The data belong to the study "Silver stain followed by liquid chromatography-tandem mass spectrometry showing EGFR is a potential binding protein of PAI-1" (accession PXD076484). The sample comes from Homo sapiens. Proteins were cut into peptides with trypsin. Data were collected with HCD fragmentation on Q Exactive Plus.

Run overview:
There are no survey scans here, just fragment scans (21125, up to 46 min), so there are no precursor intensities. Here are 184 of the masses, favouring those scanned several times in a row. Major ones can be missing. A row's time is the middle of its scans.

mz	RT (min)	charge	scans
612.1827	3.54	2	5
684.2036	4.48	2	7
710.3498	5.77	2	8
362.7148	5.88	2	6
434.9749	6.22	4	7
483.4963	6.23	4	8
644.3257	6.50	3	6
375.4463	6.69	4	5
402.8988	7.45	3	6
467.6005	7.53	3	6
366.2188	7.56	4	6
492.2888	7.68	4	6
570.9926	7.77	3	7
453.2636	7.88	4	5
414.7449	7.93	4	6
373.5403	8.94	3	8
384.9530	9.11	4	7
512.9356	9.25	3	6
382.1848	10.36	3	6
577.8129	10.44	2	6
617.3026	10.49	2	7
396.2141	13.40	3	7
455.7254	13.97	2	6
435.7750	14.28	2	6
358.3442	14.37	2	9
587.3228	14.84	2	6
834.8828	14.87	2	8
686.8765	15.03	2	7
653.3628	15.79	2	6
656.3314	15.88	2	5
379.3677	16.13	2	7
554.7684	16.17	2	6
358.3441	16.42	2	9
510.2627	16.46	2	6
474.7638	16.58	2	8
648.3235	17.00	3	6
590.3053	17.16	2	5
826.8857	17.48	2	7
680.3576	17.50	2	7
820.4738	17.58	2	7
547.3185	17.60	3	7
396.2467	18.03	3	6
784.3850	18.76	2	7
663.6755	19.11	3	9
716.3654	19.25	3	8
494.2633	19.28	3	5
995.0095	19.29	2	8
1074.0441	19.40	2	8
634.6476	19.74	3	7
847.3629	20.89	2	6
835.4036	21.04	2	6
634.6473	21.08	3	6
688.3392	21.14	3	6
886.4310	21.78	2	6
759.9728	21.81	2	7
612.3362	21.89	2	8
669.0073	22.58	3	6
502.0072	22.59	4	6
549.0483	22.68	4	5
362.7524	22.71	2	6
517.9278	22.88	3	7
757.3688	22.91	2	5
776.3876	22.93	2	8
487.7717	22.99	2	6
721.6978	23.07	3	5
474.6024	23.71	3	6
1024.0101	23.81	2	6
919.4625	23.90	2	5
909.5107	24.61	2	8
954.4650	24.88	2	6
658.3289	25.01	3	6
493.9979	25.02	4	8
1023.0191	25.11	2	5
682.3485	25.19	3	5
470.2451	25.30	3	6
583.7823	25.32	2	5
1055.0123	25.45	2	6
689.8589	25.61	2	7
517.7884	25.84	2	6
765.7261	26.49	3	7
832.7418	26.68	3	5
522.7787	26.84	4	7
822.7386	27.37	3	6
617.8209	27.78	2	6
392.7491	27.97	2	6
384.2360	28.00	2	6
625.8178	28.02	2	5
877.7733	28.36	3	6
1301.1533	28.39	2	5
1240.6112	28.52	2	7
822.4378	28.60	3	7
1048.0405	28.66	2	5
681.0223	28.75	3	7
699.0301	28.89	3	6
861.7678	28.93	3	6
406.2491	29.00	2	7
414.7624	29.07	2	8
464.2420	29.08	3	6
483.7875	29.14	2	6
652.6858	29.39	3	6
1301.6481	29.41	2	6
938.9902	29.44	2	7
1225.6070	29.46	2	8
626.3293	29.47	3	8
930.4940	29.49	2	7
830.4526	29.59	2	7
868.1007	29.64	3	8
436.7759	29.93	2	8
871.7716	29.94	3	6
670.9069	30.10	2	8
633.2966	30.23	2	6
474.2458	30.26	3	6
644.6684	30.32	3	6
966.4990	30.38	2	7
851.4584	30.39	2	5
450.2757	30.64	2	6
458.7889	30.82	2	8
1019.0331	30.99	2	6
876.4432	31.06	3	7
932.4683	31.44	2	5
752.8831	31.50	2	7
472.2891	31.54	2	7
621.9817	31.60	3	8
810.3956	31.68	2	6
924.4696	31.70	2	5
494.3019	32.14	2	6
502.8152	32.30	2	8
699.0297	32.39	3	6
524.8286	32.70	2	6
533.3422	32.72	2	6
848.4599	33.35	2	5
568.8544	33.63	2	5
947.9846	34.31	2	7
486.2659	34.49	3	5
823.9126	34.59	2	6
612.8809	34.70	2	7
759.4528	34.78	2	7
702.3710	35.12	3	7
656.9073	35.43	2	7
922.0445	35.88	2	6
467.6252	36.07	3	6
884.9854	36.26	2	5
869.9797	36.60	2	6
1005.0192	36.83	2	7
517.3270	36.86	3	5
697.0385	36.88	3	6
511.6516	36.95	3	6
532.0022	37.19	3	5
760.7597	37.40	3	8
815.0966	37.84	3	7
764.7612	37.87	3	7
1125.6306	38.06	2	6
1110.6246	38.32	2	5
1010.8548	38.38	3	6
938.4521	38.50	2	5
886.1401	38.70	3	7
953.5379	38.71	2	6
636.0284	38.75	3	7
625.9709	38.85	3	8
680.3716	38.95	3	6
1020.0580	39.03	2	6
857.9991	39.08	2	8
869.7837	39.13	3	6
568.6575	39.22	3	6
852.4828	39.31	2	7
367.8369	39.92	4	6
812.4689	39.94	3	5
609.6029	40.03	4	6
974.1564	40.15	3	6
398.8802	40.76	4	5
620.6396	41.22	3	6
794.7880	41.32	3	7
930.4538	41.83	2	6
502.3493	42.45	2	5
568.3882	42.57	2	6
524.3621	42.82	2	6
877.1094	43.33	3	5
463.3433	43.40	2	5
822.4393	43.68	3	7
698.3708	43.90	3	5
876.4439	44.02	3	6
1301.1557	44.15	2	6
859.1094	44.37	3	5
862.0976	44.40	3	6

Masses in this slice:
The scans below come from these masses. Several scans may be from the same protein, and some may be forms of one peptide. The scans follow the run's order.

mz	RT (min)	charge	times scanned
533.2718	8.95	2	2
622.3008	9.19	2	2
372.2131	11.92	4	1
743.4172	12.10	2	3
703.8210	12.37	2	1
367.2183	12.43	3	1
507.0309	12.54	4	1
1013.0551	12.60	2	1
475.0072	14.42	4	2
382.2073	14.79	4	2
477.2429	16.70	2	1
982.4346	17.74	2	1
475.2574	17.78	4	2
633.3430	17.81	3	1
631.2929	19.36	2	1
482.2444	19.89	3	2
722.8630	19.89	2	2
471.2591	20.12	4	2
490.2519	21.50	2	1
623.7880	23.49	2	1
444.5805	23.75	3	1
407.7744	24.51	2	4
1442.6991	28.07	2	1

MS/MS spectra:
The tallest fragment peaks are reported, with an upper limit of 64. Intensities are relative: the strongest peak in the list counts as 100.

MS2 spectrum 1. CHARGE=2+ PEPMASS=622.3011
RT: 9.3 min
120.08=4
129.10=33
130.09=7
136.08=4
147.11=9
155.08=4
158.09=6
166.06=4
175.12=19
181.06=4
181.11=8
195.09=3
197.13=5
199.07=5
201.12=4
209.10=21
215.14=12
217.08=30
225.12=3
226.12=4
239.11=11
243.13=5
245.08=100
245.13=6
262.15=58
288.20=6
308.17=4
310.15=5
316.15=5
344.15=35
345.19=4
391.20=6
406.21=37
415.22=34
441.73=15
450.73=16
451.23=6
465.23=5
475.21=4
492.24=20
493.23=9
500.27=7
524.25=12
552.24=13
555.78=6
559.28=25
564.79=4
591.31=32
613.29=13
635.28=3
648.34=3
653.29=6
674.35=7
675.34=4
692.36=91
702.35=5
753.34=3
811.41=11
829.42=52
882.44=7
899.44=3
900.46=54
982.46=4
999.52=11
Peptide candidates:
#1 DEVAHTVTESR [0.99]
From: RAC-beta serine/threonine-protein kinase (AKT2, P31751)
Identified fragments:
  158.09 y1-NH3
  175.12 y1
  181.11 int. AH-CO
  201.12 int. TV
  209.10 int. AH
  217.08 a2
  239.11 int. HT
  245.08 b2
  245.13 y2-NH3
  262.15 y2
  308.17 int. VAH
  310.15 int. AHT
  316.15 a3
  344.15 b3
  406.21 y7-H2O^2+
  415.22 y7^2+
  441.73 y8-H2O^2+
  450.73 y8^2+
  475.21 y4-NH3
  492.24 y4
  500.27 y9^2+
  524.25 a5
  552.24 b5
  555.78 y10-H2O^2+
  564.79 y10^2+
  591.31 y5
  613.29 parent-H2O^2+
  635.28 b6-H2O
  653.29 b6
  674.35 y6-H2O
  692.36 y6
  811.41 y7-H2O
  829.42 y7
  882.44 y8-H2O
  900.46 y8
  999.52 y9

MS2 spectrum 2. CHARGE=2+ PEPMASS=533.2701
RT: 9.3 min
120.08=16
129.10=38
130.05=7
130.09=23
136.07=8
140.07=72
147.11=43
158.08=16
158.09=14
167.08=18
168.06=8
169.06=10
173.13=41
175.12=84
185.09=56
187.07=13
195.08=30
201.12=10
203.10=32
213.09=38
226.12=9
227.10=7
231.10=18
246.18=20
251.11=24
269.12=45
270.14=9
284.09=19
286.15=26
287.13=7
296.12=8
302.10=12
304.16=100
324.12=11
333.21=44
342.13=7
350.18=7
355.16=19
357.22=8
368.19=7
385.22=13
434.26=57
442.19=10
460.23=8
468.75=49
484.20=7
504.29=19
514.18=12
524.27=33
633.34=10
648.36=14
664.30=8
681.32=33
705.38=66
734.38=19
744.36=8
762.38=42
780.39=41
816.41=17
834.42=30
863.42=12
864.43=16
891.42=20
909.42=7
Peptide candidates:
#1 ERVFTEER [0.99]
From: RAC-beta serine/threonine-protein kinase (AKT2, P31751)
Identified fragments:
  120.08 imm F
  158.09 y1-NH3
  175.12 y1
  269.12 b2-NH3
  286.15 b2
  287.13 y2-NH3
  304.16 y2
  357.22 a3
  368.19 b3-NH3
  385.22 b3
  460.23 y7-NH3^2+
  468.75 y7^2+
  504.29 int. RVFT
  524.27 parent-H2O^2+
  633.34 b5
  681.32 y5
  734.38 a6
  762.38 b6
  780.39 y6
  863.42 a7
  891.42 b7

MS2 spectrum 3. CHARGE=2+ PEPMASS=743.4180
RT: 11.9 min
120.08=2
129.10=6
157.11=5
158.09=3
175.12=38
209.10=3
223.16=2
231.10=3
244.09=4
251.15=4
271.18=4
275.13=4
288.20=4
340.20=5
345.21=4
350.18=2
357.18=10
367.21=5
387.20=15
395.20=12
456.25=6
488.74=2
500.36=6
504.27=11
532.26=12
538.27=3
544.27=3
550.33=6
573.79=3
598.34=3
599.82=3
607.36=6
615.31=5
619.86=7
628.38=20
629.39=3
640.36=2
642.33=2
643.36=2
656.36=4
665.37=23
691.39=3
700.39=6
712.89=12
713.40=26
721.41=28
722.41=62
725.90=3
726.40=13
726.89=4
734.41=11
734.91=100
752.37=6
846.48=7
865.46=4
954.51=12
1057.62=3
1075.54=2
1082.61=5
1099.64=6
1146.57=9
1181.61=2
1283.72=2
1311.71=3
Peptide candidates:
#1 TERPRPNTFVIR [0.90]
From: RAC-beta serine/threonine-protein kinase (AKT2, P31751)
Identified fragments:
  120.08 imm F
  157.11 y1-H2O
  158.09 y1-NH3
  175.12 y1
  231.10 b2
  271.18 y2-NH3
  288.20 y2
  387.20 b3
  550.33 y9^2+
  599.82 b10^2+
  619.86 y10-NH3^2+
  628.38 y10^2+
  640.36 b5
  656.36 b11^2+
  734.41 parent-H2O^2+
  734.91 parent-NH3^2+
  846.48 y7
  1082.61 y9-NH3
  1099.64 y9
  1181.61 b10-NH3
  1283.72 a11
  1311.71 b11

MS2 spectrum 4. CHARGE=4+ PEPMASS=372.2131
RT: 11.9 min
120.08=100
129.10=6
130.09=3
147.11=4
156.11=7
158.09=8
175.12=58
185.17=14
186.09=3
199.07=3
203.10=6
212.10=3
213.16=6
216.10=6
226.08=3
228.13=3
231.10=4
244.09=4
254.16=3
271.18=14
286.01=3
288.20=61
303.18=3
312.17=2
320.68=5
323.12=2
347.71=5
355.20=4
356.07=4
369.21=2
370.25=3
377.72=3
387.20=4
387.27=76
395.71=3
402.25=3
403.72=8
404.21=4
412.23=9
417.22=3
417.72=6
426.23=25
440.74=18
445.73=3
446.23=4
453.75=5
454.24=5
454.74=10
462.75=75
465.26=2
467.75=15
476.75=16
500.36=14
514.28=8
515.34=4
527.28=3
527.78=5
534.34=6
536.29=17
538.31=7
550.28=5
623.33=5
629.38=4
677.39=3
The same neutral mass as scan 3, in a different charge state and at about the same time. The peaks in common include scan 3's b2, b3, y1 and y2.
Peptide candidates:
#1 TERPRPNTFVIR [0.99]
From: RAC-beta serine/threonine-protein kinase (AKT2, P31751)
Identified fragments:
  120.08 imm F
  158.09 y1-NH3
  175.12 y1
  185.17 int. VI-CO
  203.10 a2
  212.10 int. PN
  213.16 int. VI
  216.10 int. NT
  231.10 b2
  254.16 int. RP
  271.18 y2-NH3
  288.20 y2
  312.17 b5-NH3^2+
  320.68 b5^2+
  369.21 b6^2+
  370.25 y3-NH3
  387.20 b3
  387.27 y3
  417.22 b7-H2O^2+
  417.72 b7-NH3^2+
  426.23 b7^2+
  465.26 int. PRPN
  467.75 b8-H2O^2+
  476.75 b8^2+
  534.34 y4
  550.28 b9^2+
  623.33 b5-NH3

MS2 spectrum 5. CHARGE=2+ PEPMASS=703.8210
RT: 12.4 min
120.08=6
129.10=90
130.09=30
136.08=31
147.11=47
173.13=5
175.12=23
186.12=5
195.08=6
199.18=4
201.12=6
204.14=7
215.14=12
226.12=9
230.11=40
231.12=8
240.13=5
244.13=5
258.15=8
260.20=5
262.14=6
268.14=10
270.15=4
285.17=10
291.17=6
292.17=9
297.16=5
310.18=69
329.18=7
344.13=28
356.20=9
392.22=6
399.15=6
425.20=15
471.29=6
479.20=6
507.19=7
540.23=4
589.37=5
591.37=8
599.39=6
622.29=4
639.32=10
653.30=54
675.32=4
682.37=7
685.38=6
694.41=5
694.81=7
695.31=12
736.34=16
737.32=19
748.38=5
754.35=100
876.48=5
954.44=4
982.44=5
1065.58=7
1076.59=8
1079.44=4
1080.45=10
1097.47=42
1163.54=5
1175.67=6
Peptide candidates:
#1 QRAPGEDPMDYK [0.99]
From: RAC-beta serine/threonine-protein kinase (AKT2, P31751)
Identified fragments:
  129.10 y1-H2O
  130.09 y1-NH3
  136.08 imm Y
  147.11 y1
  226.12 int. APG
  268.14 b2-NH3
  285.17 b2
  292.17 y2-H2O
  310.18 y2
  344.13 int. DPM
  356.20 b3
  399.15 int. PGED
  425.20 y3
  507.19 int. PMDY
  540.23 b10-H2O^2+
  622.29 b6-NH3
  639.32 b6
  653.30 y5
  694.81 parent-H2O^2+
  695.31 parent-NH3^2+
  736.34 b7-H2O
  737.32 b7-NH3
  754.35 b7
  954.44 a9
  982.44 b9
  1080.45 b10-NH3
  1097.47 b10

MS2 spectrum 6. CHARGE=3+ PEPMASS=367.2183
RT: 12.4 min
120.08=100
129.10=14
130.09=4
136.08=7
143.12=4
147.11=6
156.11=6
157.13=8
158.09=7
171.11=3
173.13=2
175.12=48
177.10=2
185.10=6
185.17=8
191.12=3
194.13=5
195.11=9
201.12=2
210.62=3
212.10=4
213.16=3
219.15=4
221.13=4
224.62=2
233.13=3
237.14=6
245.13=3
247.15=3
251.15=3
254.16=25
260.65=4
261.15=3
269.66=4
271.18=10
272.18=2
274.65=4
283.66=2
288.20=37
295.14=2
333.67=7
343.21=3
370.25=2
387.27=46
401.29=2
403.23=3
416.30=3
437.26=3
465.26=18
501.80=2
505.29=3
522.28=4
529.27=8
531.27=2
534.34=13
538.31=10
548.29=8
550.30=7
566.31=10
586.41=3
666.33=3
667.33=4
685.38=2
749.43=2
Relative to scan 3, the neutral mass is about 386.19 Da lighter. Recurring here: that scan's y1 and y2. Moved by the same mass: scan 3's b5 to 254.16 (b2 here).
Peptide candidates:
#1 PRPNTFVIR [0.99]
From: RAC-beta serine/threonine-protein kinase (AKT2, P31751)
Identified fragments:
  120.08 imm F
  158.09 y1-NH3
  175.12 y1
  185.17 int. VI-CO
  212.10 int. PN
  213.16 int. VI
  219.15 int. FV-CO
  224.62 b4-NH3^2+
  233.13 b4^2+
  237.14 b2-NH3
  247.15 int. FV
  254.16 b2
  271.18 y2-NH3
  274.65 b5-H2O^2+
  283.66 b5^2+
  288.20 y2
  370.25 y3-NH3
  387.27 y3
  437.26 a4
  465.26 b4
  501.80 y8^2+
  534.34 y4
  538.31 a5
  548.29 b5-H2O
  566.31 b5
  749.43 y6

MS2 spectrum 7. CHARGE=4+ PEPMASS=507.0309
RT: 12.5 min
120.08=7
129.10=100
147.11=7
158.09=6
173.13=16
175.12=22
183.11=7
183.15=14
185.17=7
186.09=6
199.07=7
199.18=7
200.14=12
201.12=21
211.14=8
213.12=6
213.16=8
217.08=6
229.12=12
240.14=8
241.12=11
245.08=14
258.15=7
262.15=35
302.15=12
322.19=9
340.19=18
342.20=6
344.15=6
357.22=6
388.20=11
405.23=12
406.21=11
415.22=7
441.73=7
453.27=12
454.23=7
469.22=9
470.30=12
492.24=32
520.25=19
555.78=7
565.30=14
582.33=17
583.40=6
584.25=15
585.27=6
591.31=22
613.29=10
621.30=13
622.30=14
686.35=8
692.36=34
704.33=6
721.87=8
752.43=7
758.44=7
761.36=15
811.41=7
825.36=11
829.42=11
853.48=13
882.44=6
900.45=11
Relative to scan 1, this peptide measures about 781.51 Da heavier. Shared peaks include scan 1's y1, y2, y4, y5, y6, y7, y7^2+ and y8.
Peptide candidates:
#1 KEVIIAKDEVAHTVTESR [0.99]
From: RAC-beta serine/threonine-protein kinase (AKT2, P31751)
Identified fragments:
  158.09 y1-NH3
  173.13 int. TV-CO
  175.12 y1
  183.11 int. TV-H2O
  185.17 int. VI-CO
  199.07 int. ES-H2O
  200.14 int. AK
  201.12 int. TV
  213.16 int. VI
  217.08 int. ES
  229.12 int. EV
  240.14 b2-H2O
  241.12 b2-NH3
  245.08 int. DE
  258.15 b2
  262.15 y2
  340.19 b3-NH3
  342.20 int. EVI
  344.15 int. DEV
  357.22 b3
  406.21 y7-H2O^2+
  415.22 y7^2+
  441.73 y8-H2O^2+
  453.27 b4-NH3
  470.30 b4
  492.24 y4
  555.78 y10-H2O^2+
  591.31 y5
  613.29 y11-H2O^2+
  622.30 y11^2+
  686.35 y12^2+
  692.36 y6
  721.87 y13^2+
  811.41 y7-H2O
  829.42 y7
  882.44 y8-H2O
  900.45 y8

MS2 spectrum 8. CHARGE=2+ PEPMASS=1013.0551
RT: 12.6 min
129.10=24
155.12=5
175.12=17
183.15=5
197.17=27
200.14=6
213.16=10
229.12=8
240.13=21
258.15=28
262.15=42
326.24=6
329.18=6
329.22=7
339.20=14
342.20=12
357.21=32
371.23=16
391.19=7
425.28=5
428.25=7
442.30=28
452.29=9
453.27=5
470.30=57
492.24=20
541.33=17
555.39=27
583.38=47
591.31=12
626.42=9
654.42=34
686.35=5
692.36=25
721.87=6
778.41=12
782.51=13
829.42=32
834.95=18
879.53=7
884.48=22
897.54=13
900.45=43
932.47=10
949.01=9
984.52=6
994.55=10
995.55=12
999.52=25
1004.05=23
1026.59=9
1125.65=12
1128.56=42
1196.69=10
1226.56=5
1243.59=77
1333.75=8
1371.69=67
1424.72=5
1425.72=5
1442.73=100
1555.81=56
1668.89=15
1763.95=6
The same neutral mass as scan 7, at another charge and at about the same time. Recurring here: that scan's y2, y4, y5, y6, y7, y8, y12^2+ and y13^2+.
Peptide candidates:
#1 KEVIIAKDEVAHTVTESR [0.99]
From: RAC-beta serine/threonine-protein kinase (AKT2, P31751)
Identified fragments:
  175.12 y1
  200.14 int. AK
  213.16 int. VI
  229.12 int. EV
  240.13 b2-H2O
  258.15 b2
  262.15 y2
  326.24 int. VII
  329.22 a3
  339.20 b3-H2O
  342.20 int. EVI
  357.21 b3
  391.19 y3
  428.25 int. IAKD
  442.30 a4
  452.29 b4-H2O
  453.27 b4-NH3
  470.30 b4
  492.24 y4
  555.39 a5
  583.38 b5
  591.31 y5
  626.42 a6
  654.42 b6
  686.35 y12^2+
  692.36 y6
  721.87 y13^2+
  778.41 y14^2+
  782.51 b7
  829.42 y7
  834.95 y15^2+
  879.53 b8-H2O
  884.48 y16^2+
  897.54 b8
  900.45 y8
  949.01 y17^2+
  999.52 y9
  1004.05 parent-H2O^2+
  1026.59 b9
  1125.65 b10
  1128.56 y10
  1196.69 b11
  1226.56 y11-NH3
  1243.59 y11
  1333.75 b12
  1371.69 y12
  1424.72 y13-H2O
  1425.72 y13-H2O isotope
  1442.73 y13
  1555.81 y14
  1668.89 y15
  1763.95 b16

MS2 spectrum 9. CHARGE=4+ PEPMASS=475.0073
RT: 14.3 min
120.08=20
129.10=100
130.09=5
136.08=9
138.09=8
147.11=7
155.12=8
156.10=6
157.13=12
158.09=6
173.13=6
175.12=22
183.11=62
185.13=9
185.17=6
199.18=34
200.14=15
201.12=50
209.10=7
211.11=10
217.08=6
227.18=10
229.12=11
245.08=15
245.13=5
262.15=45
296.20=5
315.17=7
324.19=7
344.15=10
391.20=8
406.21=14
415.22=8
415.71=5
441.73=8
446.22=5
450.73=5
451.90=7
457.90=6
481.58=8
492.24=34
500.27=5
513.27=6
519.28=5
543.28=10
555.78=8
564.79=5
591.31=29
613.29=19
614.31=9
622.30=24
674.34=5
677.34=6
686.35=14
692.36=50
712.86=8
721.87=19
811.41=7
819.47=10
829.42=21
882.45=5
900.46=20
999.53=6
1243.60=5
Compared with scan 7, the neutral mass is about 128.09 Da lighter. The peaks in common include scan 7's y4, y5, y6, y7, y8, y11^2+, y12^2+ and y13^2+. Moved by the same mass: that scan's b3 to 229.12 (b2 here).
Peptide candidates:
#1 EVIIAKDEVAHTVTESR [0.99]
From: RAC-beta serine/threonine-protein kinase (AKT2, P31751)
Identified fragments:
  157.13 int. IA-CO
  158.09 y1-NH3
  175.12 y1
  185.13 int. IA
  199.18 int. II-CO
  200.14 int. AK
  201.12 a2
  209.10 int. AH
  211.11 b2-H2O
  217.08 int. ES
  227.18 int. II
  229.12 b2
  245.08 int. DE
  245.13 y2-NH3
  262.15 y2
  315.17 int. AKD
  324.19 b3-H2O
  344.15 int. DEV
  391.20 y3
  406.21 y7-H2O^2+
  441.73 y8-H2O^2+
  450.73 y8^2+
  457.90 y12^3+
  481.58 y13^3+
  492.24 y4
  500.27 y9^2+
  519.28 y14^3+
  555.78 y10-H2O^2+
  564.79 y10^2+
  591.31 y5
  613.29 y11-H2O^2+
  622.30 y11^2+
  674.34 y6-H2O
  677.34 y12-H2O^2+
  686.35 y12^2+
  692.36 y6
  712.86 y13-H2O^2+
  721.87 y13^2+
  811.41 y7-H2O
  829.42 y7
  882.45 y8-H2O
  900.46 y8
  999.53 y9
  1243.60 y11

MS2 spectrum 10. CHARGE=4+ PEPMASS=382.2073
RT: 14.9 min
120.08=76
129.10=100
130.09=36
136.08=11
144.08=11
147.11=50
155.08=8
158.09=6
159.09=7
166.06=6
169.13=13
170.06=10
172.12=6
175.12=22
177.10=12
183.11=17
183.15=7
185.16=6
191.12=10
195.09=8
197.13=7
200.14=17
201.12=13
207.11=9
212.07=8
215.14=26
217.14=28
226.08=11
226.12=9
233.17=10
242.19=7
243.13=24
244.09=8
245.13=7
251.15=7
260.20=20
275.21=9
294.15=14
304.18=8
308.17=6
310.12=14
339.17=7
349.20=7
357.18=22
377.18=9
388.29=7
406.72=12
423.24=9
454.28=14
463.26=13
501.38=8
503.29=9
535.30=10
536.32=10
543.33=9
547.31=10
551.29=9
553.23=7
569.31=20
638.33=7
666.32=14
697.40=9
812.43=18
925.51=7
Peptide candidates:
#1 LENLMLDKDGHIK [0.99]
From: RAC-beta serine/threonine-protein kinase (AKT2, P31751) (or a close relative)
Identified fragments:
  129.10 y1-H2O
  130.09 y1-NH3
  147.11 y1
  215.14 a2
  242.19 y2-H2O
  243.13 b2
  260.20 y2
  308.17 int. GHI
  310.12 int. DGH
  339.17 b3-H2O
  349.20 y6^2+
  357.18 b3
  406.72 y7^2+
  454.28 y4
  463.26 y8^2+
  551.29 y5-H2O
  569.31 y5
  697.40 y6
  812.43 y7
  925.51 y8

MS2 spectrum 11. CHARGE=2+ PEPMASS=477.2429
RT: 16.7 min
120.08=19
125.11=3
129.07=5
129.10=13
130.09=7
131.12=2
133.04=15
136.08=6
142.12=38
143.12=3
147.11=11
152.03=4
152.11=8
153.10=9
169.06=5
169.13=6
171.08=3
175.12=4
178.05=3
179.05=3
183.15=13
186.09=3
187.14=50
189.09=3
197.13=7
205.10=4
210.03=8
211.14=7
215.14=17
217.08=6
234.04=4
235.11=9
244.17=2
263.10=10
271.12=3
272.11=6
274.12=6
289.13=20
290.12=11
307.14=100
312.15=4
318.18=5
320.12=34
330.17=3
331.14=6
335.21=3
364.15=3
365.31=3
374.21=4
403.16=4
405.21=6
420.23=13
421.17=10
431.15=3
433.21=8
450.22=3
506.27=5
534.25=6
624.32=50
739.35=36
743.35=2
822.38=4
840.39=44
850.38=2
Peptide candidates:
#1 ITDFGLC[+57.0215]K [0.99]
From: RAC-beta serine/threonine-protein kinase (AKT2, P31751) (or a close relative)
Identified fragments:
  120.08 imm F
  129.10 y1-H2O
  130.09 y1-NH3
  133.04 imm C(cam)
  147.11 y1
  187.14 a2
  189.09 int. TD-CO
  197.13 b2-H2O
  205.10 int. FG
  215.14 b2
  217.08 int. TD
  235.11 int. DF-CO
  263.10 int. DF
  274.12 int. LC[+57.0215]
  289.13 y2-H2O
  290.12 y2-NH3
  307.14 y2
  312.15 b3-H2O
  318.18 int. FGL
  320.12 int. DFG
  330.17 b3
  331.14 int. GLC[+57.0215]
  364.15 int. TDF
  420.23 y3
  421.17 int. TDFG
  433.21 int. DFGL
  534.25 b5
  624.32 y5
  739.35 y6
  822.38 y7-H2O
  840.39 y7

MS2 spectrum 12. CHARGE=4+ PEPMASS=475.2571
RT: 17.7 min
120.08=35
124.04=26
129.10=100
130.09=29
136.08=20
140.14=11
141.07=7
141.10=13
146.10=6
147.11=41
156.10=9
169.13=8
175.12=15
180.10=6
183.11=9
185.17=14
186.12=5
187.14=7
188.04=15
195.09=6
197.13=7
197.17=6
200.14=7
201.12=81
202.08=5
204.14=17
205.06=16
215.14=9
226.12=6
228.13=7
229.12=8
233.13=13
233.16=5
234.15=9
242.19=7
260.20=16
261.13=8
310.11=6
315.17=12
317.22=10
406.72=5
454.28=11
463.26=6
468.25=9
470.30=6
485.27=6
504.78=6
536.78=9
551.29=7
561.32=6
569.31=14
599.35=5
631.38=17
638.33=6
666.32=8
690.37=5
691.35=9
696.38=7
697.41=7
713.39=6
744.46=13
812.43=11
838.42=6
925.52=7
Relative to scan 10, this peptide measures about 372.20 Da heavier. The peaks in common include scan 10's y2, y4, y5, y6, y7, y7^2+, y8 and y8^2+.
Peptide candidates:
#1 DIKLENLM[+15.9949]LDKDGHIK [0.75]
#2 DLKLENLM[+15.9949]LDKDGHIK [0.25]
Mass alone cannot separate the I and L versions.
From: RAC-beta serine/threonine-protein kinase (AKT2, P31751) (or a close relative)
Identified fragments for the leading candidate:
  129.10 y1-H2O
  130.09 y1-NH3
  147.11 y1
  201.12 a2
  229.12 b2
  242.19 y2-H2O
  260.20 y2
  310.11 int. DGH
  406.72 y7^2+
  454.28 y4
  463.26 y8^2+
  470.30 b4
  485.27 int. KLEN
  504.78 y9-CH4SO^2+
  536.78 y9^2+
  551.29 y5-H2O
  569.31 y5
  599.35 b5
  697.41 y6
  713.39 b6
  812.43 y7
  925.52 y8

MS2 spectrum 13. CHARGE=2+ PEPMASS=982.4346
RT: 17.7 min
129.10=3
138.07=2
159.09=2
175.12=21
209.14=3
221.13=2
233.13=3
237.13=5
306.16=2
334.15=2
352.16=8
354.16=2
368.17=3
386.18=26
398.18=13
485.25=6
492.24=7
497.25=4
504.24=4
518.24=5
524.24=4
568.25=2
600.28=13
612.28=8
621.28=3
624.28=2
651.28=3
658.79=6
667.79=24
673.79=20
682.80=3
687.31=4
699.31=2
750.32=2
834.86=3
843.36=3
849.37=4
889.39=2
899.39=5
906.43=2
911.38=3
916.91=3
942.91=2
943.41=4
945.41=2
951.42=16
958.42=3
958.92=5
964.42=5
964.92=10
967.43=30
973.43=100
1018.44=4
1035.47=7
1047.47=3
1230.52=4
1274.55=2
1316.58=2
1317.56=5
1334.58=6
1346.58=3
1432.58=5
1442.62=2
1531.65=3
Peptide candidates:
#1 TFHVDSPDEREE[+14.0157]W[+15.9949]MR [0.20]
#2 TFHVDSPDER[+14.0157]EEWM[+15.9949]R [0.20]
#3 TFHVDSPDE[+14.0157]REEWM[+15.9949]R [0.15]
#4 TFHVDSPDEREE[+14.0157]WM[+15.9949]R [0.10]
The fragments leave the site open.
From: RAC-beta serine/threonine-protein kinase (AKT2, P31751), if the peptide is right
Identified fragments for the leading candidate:
  159.09 imm W
  175.12 y1
  209.14 int. HV-CO
  221.13 a2
  237.13 int. HV
  306.16 y2
  352.16 int. HVD
  368.17 b3-H2O
  386.18 b3
  485.25 b4
  524.24 y7-H2O^2+
  600.28 b5
  673.79 y10-H2O^2+
  682.80 y10^2+
  687.31 b6
  849.37 y13-H2O^2+
  899.39 b8
  973.43 parent-H2O^2+
  1047.47 y7-H2O
  1346.58 y10-H2O

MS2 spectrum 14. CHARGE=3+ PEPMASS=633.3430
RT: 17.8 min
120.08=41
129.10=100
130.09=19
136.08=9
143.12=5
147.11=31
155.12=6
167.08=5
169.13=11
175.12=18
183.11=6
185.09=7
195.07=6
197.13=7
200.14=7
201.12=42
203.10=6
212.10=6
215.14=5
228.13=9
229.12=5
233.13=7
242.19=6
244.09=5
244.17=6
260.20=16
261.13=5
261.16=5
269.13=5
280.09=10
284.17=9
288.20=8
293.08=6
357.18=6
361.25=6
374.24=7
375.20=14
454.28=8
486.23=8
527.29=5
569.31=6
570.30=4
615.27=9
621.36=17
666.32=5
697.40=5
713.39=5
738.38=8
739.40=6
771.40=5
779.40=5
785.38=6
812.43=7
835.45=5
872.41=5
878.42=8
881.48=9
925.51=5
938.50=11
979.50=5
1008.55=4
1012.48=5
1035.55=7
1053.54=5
Against scan 10, this peptide measures about 372.21 Da heavier. Shared peaks include that scan's y1, y2, y4, y5, y6, y7 and y8.
Peptide candidates:
#1 DIKLENLM[+15.9949]LDKDGHIK [0.75]
#2 DLKLENLM[+15.9949]LDKDGHIK [0.25]
Mass alone cannot separate the I and L versions.
From: RAC-beta serine/threonine-protein kinase (AKT2, P31751) (or a close relative)
Identified fragments for the leading candidate:
  129.10 y1-H2O
  130.09 y1-NH3
  147.11 y1
  201.12 a2
  229.12 b2
  242.19 y2-H2O
  260.20 y2
  357.18 int. LEN
  454.28 y4
  569.31 y5
  697.40 y6
  713.39 b6
  771.40 y13^2+
  812.43 y7
  835.45 y14^2+
  925.51 y8
  1008.55 y9-CH4SO

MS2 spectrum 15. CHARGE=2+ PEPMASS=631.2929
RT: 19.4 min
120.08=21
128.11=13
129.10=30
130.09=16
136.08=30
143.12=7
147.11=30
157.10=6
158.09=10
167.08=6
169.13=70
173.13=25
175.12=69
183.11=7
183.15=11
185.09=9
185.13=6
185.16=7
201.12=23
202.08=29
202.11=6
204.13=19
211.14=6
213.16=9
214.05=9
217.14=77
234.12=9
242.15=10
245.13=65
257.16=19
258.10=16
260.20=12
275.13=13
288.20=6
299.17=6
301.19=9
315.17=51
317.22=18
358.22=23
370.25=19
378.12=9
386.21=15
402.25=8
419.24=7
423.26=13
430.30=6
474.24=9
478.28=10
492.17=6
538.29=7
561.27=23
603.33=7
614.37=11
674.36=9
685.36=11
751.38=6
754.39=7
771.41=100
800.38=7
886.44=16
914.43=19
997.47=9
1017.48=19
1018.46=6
Peptide candidates:
#1 VTM[+15.9949]NDFDYLK [0.99]
From: RAC-beta serine/threonine-protein kinase (AKT2, P31751)
Identified fragments:
  120.08 imm F
  129.10 y1-H2O
  130.09 y1-NH3
  136.08 imm Y
  147.11 y1
  173.13 a2
  183.11 b2-H2O
  201.12 b2
  260.20 y2
  423.26 y3
  538.29 y4
  685.36 y5
  800.38 y6
  914.43 y7
  997.47 y8-CH4SO
Probable co-eluting peptide: LMMDPLSGQNR [z=2] - y1 175.12, b2 245.13, y4 474.24, y5 561.27, y6 674.36, y7 771.41, y8 886.44, y9 1017.48

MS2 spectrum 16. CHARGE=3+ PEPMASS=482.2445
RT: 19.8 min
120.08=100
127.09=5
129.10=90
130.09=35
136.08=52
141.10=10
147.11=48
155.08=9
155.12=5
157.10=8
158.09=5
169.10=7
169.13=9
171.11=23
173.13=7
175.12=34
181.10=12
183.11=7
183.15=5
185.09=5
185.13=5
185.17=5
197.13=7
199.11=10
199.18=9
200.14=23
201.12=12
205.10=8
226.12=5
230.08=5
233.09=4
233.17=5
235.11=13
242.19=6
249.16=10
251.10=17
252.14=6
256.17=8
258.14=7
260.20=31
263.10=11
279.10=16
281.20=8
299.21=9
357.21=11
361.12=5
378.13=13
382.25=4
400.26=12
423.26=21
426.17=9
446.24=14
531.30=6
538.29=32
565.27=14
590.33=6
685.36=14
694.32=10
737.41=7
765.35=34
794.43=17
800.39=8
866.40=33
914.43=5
Relative to scan 15, this peptide measures about 183.14 Da heavier. Shared peaks include scan 15's y1, y2, y3, y4, y5, y6 and y7.
Peptide candidates:
#1 AKVTMNDFDYLK [0.99]
From: RAC-beta serine/threonine-protein kinase (AKT2, P31751)
Identified fragments:
  120.08 imm F
  129.10 y1-H2O
  130.09 y1-NH3
  136.08 imm Y
  141.10 b3-H2O^2+
  147.11 y1
  173.13 int. VT-CO
  183.11 b2-NH3
  200.14 b2
  201.12 int. VT
  205.10 int. TM-CO
  230.08 int. ND
  233.09 int. TM
  235.11 int. DF-CO
  242.19 y2-H2O
  251.10 int. DY-CO
  260.20 y2
  263.10 int. DF
  279.10 int. DY
  281.20 b3-H2O
  299.21 b3
  361.12 int. MND
  378.13 int. DFD
  382.25 b4-H2O
  400.26 b4
  423.26 y3
  426.17 int. FDY
  531.30 b5
  538.29 y4
  685.36 y5
  800.39 y6
  914.43 y7

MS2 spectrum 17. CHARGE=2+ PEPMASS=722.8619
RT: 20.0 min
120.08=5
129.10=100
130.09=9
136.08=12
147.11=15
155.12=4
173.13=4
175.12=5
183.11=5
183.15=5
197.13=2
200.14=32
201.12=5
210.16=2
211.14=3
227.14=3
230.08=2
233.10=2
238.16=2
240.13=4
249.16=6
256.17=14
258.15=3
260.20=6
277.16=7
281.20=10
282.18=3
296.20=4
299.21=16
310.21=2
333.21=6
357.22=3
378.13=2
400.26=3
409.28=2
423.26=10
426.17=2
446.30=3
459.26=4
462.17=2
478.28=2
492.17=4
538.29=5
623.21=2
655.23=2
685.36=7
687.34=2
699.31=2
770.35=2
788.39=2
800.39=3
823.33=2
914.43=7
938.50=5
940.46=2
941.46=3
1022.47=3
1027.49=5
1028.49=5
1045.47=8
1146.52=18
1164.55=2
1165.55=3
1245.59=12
The same neutral mass as scan 16, in a different charge state and at about the same time. Recurring here: scan 16's b4, y1, y2, y3, y4, y5, y6 and y7.
Peptide candidates:
#1 AKVTMNDFDYLK [0.99]
From: RAC-beta serine/threonine-protein kinase (AKT2, P31751)
Identified fragments:
  120.08 imm F
  129.10 y1-H2O
  130.09 y1-NH3
  136.08 imm Y
  147.11 y1
  183.11 b2-NH3
  200.14 b2
  230.08 int. ND
  233.10 int. TM
  249.16 int. YL-CO
  260.20 y2
  277.16 int. YL
  281.20 b3-H2O
  282.18 b3-NH3
  299.21 b3
  378.13 int. DFD
  400.26 b4
  423.26 y3
  426.17 int. FDY
  462.17 int. TMND
  492.17 int. NDFD
  538.29 y4
  685.36 y5
  687.34 y11^2+
  800.39 y6
  914.43 y7
  1022.47 b9
  1045.47 y8
  1146.52 y9
  1245.59 y10
Probable co-eluting peptide: ISGASEKDIVHSGLAYTMER [z=3] - y1 175.12, b2 201.12, b3 258.15, y5 699.31, y6 770.35, y8 940.46, y9 1027.49, y10 1164.55

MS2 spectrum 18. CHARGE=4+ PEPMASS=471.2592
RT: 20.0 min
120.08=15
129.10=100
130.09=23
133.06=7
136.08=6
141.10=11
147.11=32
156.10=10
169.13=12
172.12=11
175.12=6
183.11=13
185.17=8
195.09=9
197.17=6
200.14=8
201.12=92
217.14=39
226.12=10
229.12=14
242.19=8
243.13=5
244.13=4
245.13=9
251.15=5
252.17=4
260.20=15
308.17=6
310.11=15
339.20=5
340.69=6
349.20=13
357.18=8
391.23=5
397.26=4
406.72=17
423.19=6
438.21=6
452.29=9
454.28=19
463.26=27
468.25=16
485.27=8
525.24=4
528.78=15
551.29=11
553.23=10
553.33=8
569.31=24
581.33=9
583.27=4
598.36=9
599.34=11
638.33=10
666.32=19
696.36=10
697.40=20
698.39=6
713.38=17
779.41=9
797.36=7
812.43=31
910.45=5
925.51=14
Compared with scan 10, this peptide measures about 356.21 Da heavier. Shared peaks include scan 10's y4, y5, y6, y6^2+, y7, y7^2+, y8 and y8^2+. Shifted by that mass: scan 10's b2 to 599.34 (b5 here), b3 to 713.38 (b6 here).
Peptide candidates:
#1 DIKLENLMLDKDGHIK [0.75]
#2 DLKLENLMLDKDGHIK [0.25]
Mass alone cannot separate the I and L versions.
From: RAC-beta serine/threonine-protein kinase (AKT2, P31751) (or a close relative)
Identified fragments for the leading candidate:
  129.10 y1-H2O
  130.09 y1-NH3
  147.11 y1
  195.09 int. GH
  201.12 a2
  217.14 int. LM-CO
  229.12 b2
  242.19 y2-H2O
  243.13 int. LE
  244.13 int. DK
  245.13 int. LM
  251.15 int. HI
  260.20 y2
  308.17 int. GHI
  310.11 int. DGH
  339.20 b3-H2O
  340.69 y6-NH3^2+
  349.20 y6^2+
  357.18 int. LEN
  397.26 y3
  406.72 y7^2+
  438.21 int. KDGH
  452.29 b4-H2O
  454.28 y4
  463.26 y8^2+
  485.27 int. KLEN
  528.78 y9^2+
  551.29 y5-H2O
  569.31 y5
  581.33 b5-H2O
  599.34 b5
  696.36 b6-NH3
  697.40 y6
  713.38 b6
  812.43 y7
  925.51 y8

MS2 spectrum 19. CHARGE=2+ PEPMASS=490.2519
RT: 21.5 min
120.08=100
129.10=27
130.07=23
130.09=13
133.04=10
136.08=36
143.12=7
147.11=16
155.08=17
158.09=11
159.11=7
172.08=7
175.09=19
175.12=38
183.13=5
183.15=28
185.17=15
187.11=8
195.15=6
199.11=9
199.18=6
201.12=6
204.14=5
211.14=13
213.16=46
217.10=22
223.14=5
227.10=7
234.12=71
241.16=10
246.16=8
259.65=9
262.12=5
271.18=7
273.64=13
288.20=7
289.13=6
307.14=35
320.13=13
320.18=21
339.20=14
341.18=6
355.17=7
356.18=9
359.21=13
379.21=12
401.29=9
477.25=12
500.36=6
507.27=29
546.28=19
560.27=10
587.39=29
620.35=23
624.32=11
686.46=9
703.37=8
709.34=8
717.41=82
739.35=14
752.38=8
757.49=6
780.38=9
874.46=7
Against scan 11, the neutral mass is about 26.02 Da heavier. Recurring here: scan 11's y1, y2, y5 and y6. Shifted by that mass: scan 11's b2 to 241.16, b3 to 356.18, b5 to 560.27.
Peptide candidates:
#1 [+26.0157]-ITDFGLC[+57.0215]K [0.90]
From: RAC-beta serine/threonine-protein kinase (AKT2, P31751) (or a close relative)
Identified fragments:
  120.08 imm F
  129.10 y1-H2O
  130.09 y1-NH3
  133.04 imm C(cam)
  147.11 y1
  213.16 a2
  223.14 b2-H2O
  241.16 b2
  289.13 y2-H2O
  307.14 y2
  320.13 int. DFG
  356.18 b3
  477.25 y4
  560.27 b5
  624.32 y5
  739.35 y6

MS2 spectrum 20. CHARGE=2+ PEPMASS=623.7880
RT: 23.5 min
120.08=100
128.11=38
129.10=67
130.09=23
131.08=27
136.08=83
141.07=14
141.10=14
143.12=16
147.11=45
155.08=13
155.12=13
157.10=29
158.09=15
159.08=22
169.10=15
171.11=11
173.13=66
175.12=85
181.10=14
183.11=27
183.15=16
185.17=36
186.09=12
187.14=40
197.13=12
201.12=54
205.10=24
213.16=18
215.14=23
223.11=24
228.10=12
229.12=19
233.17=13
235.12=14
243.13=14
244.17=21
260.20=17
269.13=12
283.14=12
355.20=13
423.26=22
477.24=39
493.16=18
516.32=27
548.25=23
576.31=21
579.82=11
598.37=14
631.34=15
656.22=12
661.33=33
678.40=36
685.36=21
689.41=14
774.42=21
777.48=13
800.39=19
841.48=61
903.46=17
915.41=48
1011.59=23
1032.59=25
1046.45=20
Against scan 15, this peptide measures about 15.01 Da lighter. Shared peaks include that scan's b2, y1, y2, y3, y5 and y6.
Peptide candidates:
#1 VTMN[+0.9840]DFDYLK [0.99]
From: RAC-beta serine/threonine-protein kinase (AKT2, P31751)
Identified fragments:
  120.08 imm F
  129.10 y1-H2O
  130.09 y1-NH3
  136.08 imm Y
  147.11 y1
  173.13 a2
  183.11 b2-H2O
  201.12 b2
  260.20 y2
  423.26 y3
  493.16 int. N[+0.9840]DFD
  685.36 y5
  800.39 y6
  915.41 y7
  1046.45 y8

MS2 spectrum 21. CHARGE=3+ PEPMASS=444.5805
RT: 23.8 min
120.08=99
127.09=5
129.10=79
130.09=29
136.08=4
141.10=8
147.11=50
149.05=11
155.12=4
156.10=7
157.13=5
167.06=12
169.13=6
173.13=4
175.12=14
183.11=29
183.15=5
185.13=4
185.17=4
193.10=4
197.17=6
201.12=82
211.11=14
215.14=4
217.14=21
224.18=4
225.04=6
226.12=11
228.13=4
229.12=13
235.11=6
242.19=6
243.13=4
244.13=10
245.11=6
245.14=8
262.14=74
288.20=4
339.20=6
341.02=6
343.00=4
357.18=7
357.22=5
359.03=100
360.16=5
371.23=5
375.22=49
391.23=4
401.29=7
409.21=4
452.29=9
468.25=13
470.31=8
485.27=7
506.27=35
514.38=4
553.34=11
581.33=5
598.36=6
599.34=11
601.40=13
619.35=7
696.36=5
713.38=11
Peptide candidates:
#1 DIKLENLMLDK [0.75]
#2 DLKLENLMLDK [0.25]
Mass alone cannot separate the I and L versions.
From: RAC-beta serine/threonine-protein kinase (AKT2, P31751) (or a close relative)
Identified fragments for the leading candidate:
  129.10 y1-H2O
  130.09 y1-NH3
  147.11 y1
  201.12 a2
  211.11 b2-H2O
  215.14 int. LE-CO
  228.13 int. NL
  229.12 b2
  242.19 int. IK
  243.13 int. LE
  244.13 y2-H2O
  262.14 y2
  339.20 b3-H2O
  357.18 int. LEN
  357.22 b3
  360.16 int. MLD
  371.23 int. KLE
  375.22 y3
  452.29 b4-H2O
  485.27 int. KLEN
  506.27 y4
  581.33 b5-H2O
  599.34 b5
  619.35 y5
  696.36 b6-NH3
  713.38 b6

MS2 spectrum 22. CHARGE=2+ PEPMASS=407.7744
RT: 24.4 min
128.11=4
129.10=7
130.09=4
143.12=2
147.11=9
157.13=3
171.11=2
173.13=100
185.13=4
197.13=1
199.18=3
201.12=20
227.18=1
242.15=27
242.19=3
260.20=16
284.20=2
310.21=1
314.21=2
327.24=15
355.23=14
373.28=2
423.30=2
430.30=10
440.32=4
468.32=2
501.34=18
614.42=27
Peptide candidates:
#1 SLLAGLLK [0.99]
From: RAC-beta serine/threonine-protein kinase (AKT2, P31751)
Identified fragments:
  129.10 y1-H2O
  130.09 y1-NH3
  143.12 int. GL-CO
  147.11 y1
  157.13 int. LA-CO
  171.11 int. GL
  173.13 a2
  185.13 int. LA
  199.18 int. LL-CO
  201.12 b2
  227.18 int. LL
  242.15 int. LAG
  242.19 y2-H2O
  260.20 y2
  284.20 int. GLL
  314.21 b3
  355.23 int. LLAG
  373.28 y3
  430.30 y4
  501.34 y5
  614.42 y6

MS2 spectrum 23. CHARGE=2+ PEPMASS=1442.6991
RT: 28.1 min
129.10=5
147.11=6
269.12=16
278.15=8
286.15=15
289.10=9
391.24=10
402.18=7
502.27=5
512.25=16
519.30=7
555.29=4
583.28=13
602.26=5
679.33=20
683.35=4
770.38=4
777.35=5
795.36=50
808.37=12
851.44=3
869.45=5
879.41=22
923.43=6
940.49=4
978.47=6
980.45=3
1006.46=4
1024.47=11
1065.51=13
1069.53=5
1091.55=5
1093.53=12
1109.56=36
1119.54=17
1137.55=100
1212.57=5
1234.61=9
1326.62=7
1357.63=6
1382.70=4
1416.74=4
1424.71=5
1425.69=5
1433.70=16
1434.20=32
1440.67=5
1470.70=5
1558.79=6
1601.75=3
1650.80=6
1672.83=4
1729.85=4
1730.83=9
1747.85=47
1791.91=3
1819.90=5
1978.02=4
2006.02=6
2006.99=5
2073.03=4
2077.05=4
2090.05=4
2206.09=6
Peptide candidates:
#1 ERPEAPDQTLPPLNNFSVAEC[+57.0215]QLMK [0.99]
From: RAC-beta serine/threonine-protein kinase (AKT2, P31751)
Identified fragments:
  129.10 y1-H2O
  147.11 y1
  269.12 b2-NH3
  278.15 y2
  286.15 b2
  289.10 int. C[+57.0215]Q
  391.24 y3
  402.18 int. C[+57.0215]QL
  502.27 y4-NH3
  512.25 b4
  519.30 y4
  555.29 a5
  583.28 b5
  679.33 y5
  683.35 int. PPLNNF
  777.35 b7-H2O
  795.36 b7
  808.37 y6
  879.41 y7
  923.43 b8
  978.47 y8
  1006.46 b9-H2O
  1024.47 b9
  1065.51 y9
  1109.56 a10
  1119.54 b10-H2O
  1137.55 b10
  1212.57 y10
  1234.61 b11
  1326.62 y11
  1433.70 parent-H2O^2+
  1434.20 parent-NH3^2+
  1440.67 y12
  1558.79 b14
  1650.80 y14
  1672.83 b15
  1729.85 y15-H2O
  1730.83 y15-NH3
  1747.85 y15
  1791.91 a16
  1819.90 b16
  2073.03 y18-NH3
  2077.05 b19
  2090.05 y18
  2206.09 b20

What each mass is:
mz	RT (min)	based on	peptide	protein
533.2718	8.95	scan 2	ERVFTEER	AKT2
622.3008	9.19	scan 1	DEVAHTVTESR	AKT2
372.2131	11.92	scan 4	TERPRPNTFVIR	AKT2
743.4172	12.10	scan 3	TERPRPNTFVIR	AKT2
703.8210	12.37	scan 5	QRAPGEDPMDYK	AKT2
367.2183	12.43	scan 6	PRPNTFVIR	AKT2
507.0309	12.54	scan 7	KEVIIAKDEVAHTVTESR	AKT2
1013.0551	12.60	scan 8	KEVIIAKDEVAHTVTESR	AKT2
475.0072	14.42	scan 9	EVIIAKDEVAHTVTESR	AKT2
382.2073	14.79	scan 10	LENLMLDKDGHIK	AKT2 (or a close relative)
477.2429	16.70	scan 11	ITDFGLC[+57.0215]K	AKT2 (or a close relative)
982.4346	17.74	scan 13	TFHVDSPDEREE[+14.0157]W[+15.9949]MR (only a guess)	AKT2, if the peptide is right
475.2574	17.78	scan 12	DIKLENLM[+15.9949]LDKDGHIK (I or L uncertain)	AKT2 (or a close relative)
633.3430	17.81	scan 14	DIKLENLM[+15.9949]LDKDGHIK (I or L uncertain)	AKT2 (or a close relative)
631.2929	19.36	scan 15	VTM[+15.9949]NDFDYLK	AKT2
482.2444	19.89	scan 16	AKVTMNDFDYLK	AKT2
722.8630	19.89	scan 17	AKVTMNDFDYLK	AKT2
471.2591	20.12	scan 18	DIKLENLMLDKDGHIK (I or L uncertain)	AKT2 (or a close relative)
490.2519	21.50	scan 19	[+26.0157]-ITDFGLC[+57.0215]K	AKT2 (or a close relative)
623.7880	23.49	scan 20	VTMN[+0.9840]DFDYLK	AKT2
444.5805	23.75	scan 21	DIKLENLMLDK (I or L uncertain)	AKT2 (or a close relative)
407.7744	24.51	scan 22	SLLAGLLK	AKT2
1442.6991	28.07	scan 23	ERPEAPDQTLPPLNNFSVAEC[+57.0215]QLMK	AKT2

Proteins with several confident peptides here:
- Scans 1, 2, 3, 4, 5, 6, 7, 8, 9, 10, 11, 12, 14, 15, 16, 17, 18, 19, 20, 21, 22 and 23: 15 peptides of RAC-beta serine/threonine-protein kinase (AKT2, P31751). These scans cover residues 40-76, 112-123, 145-156, 185-202, 244-251, 275-298 and 379-386 of its 481 residues. 4 of the peptides could also come from a close relative. Scan 13 may belong here too.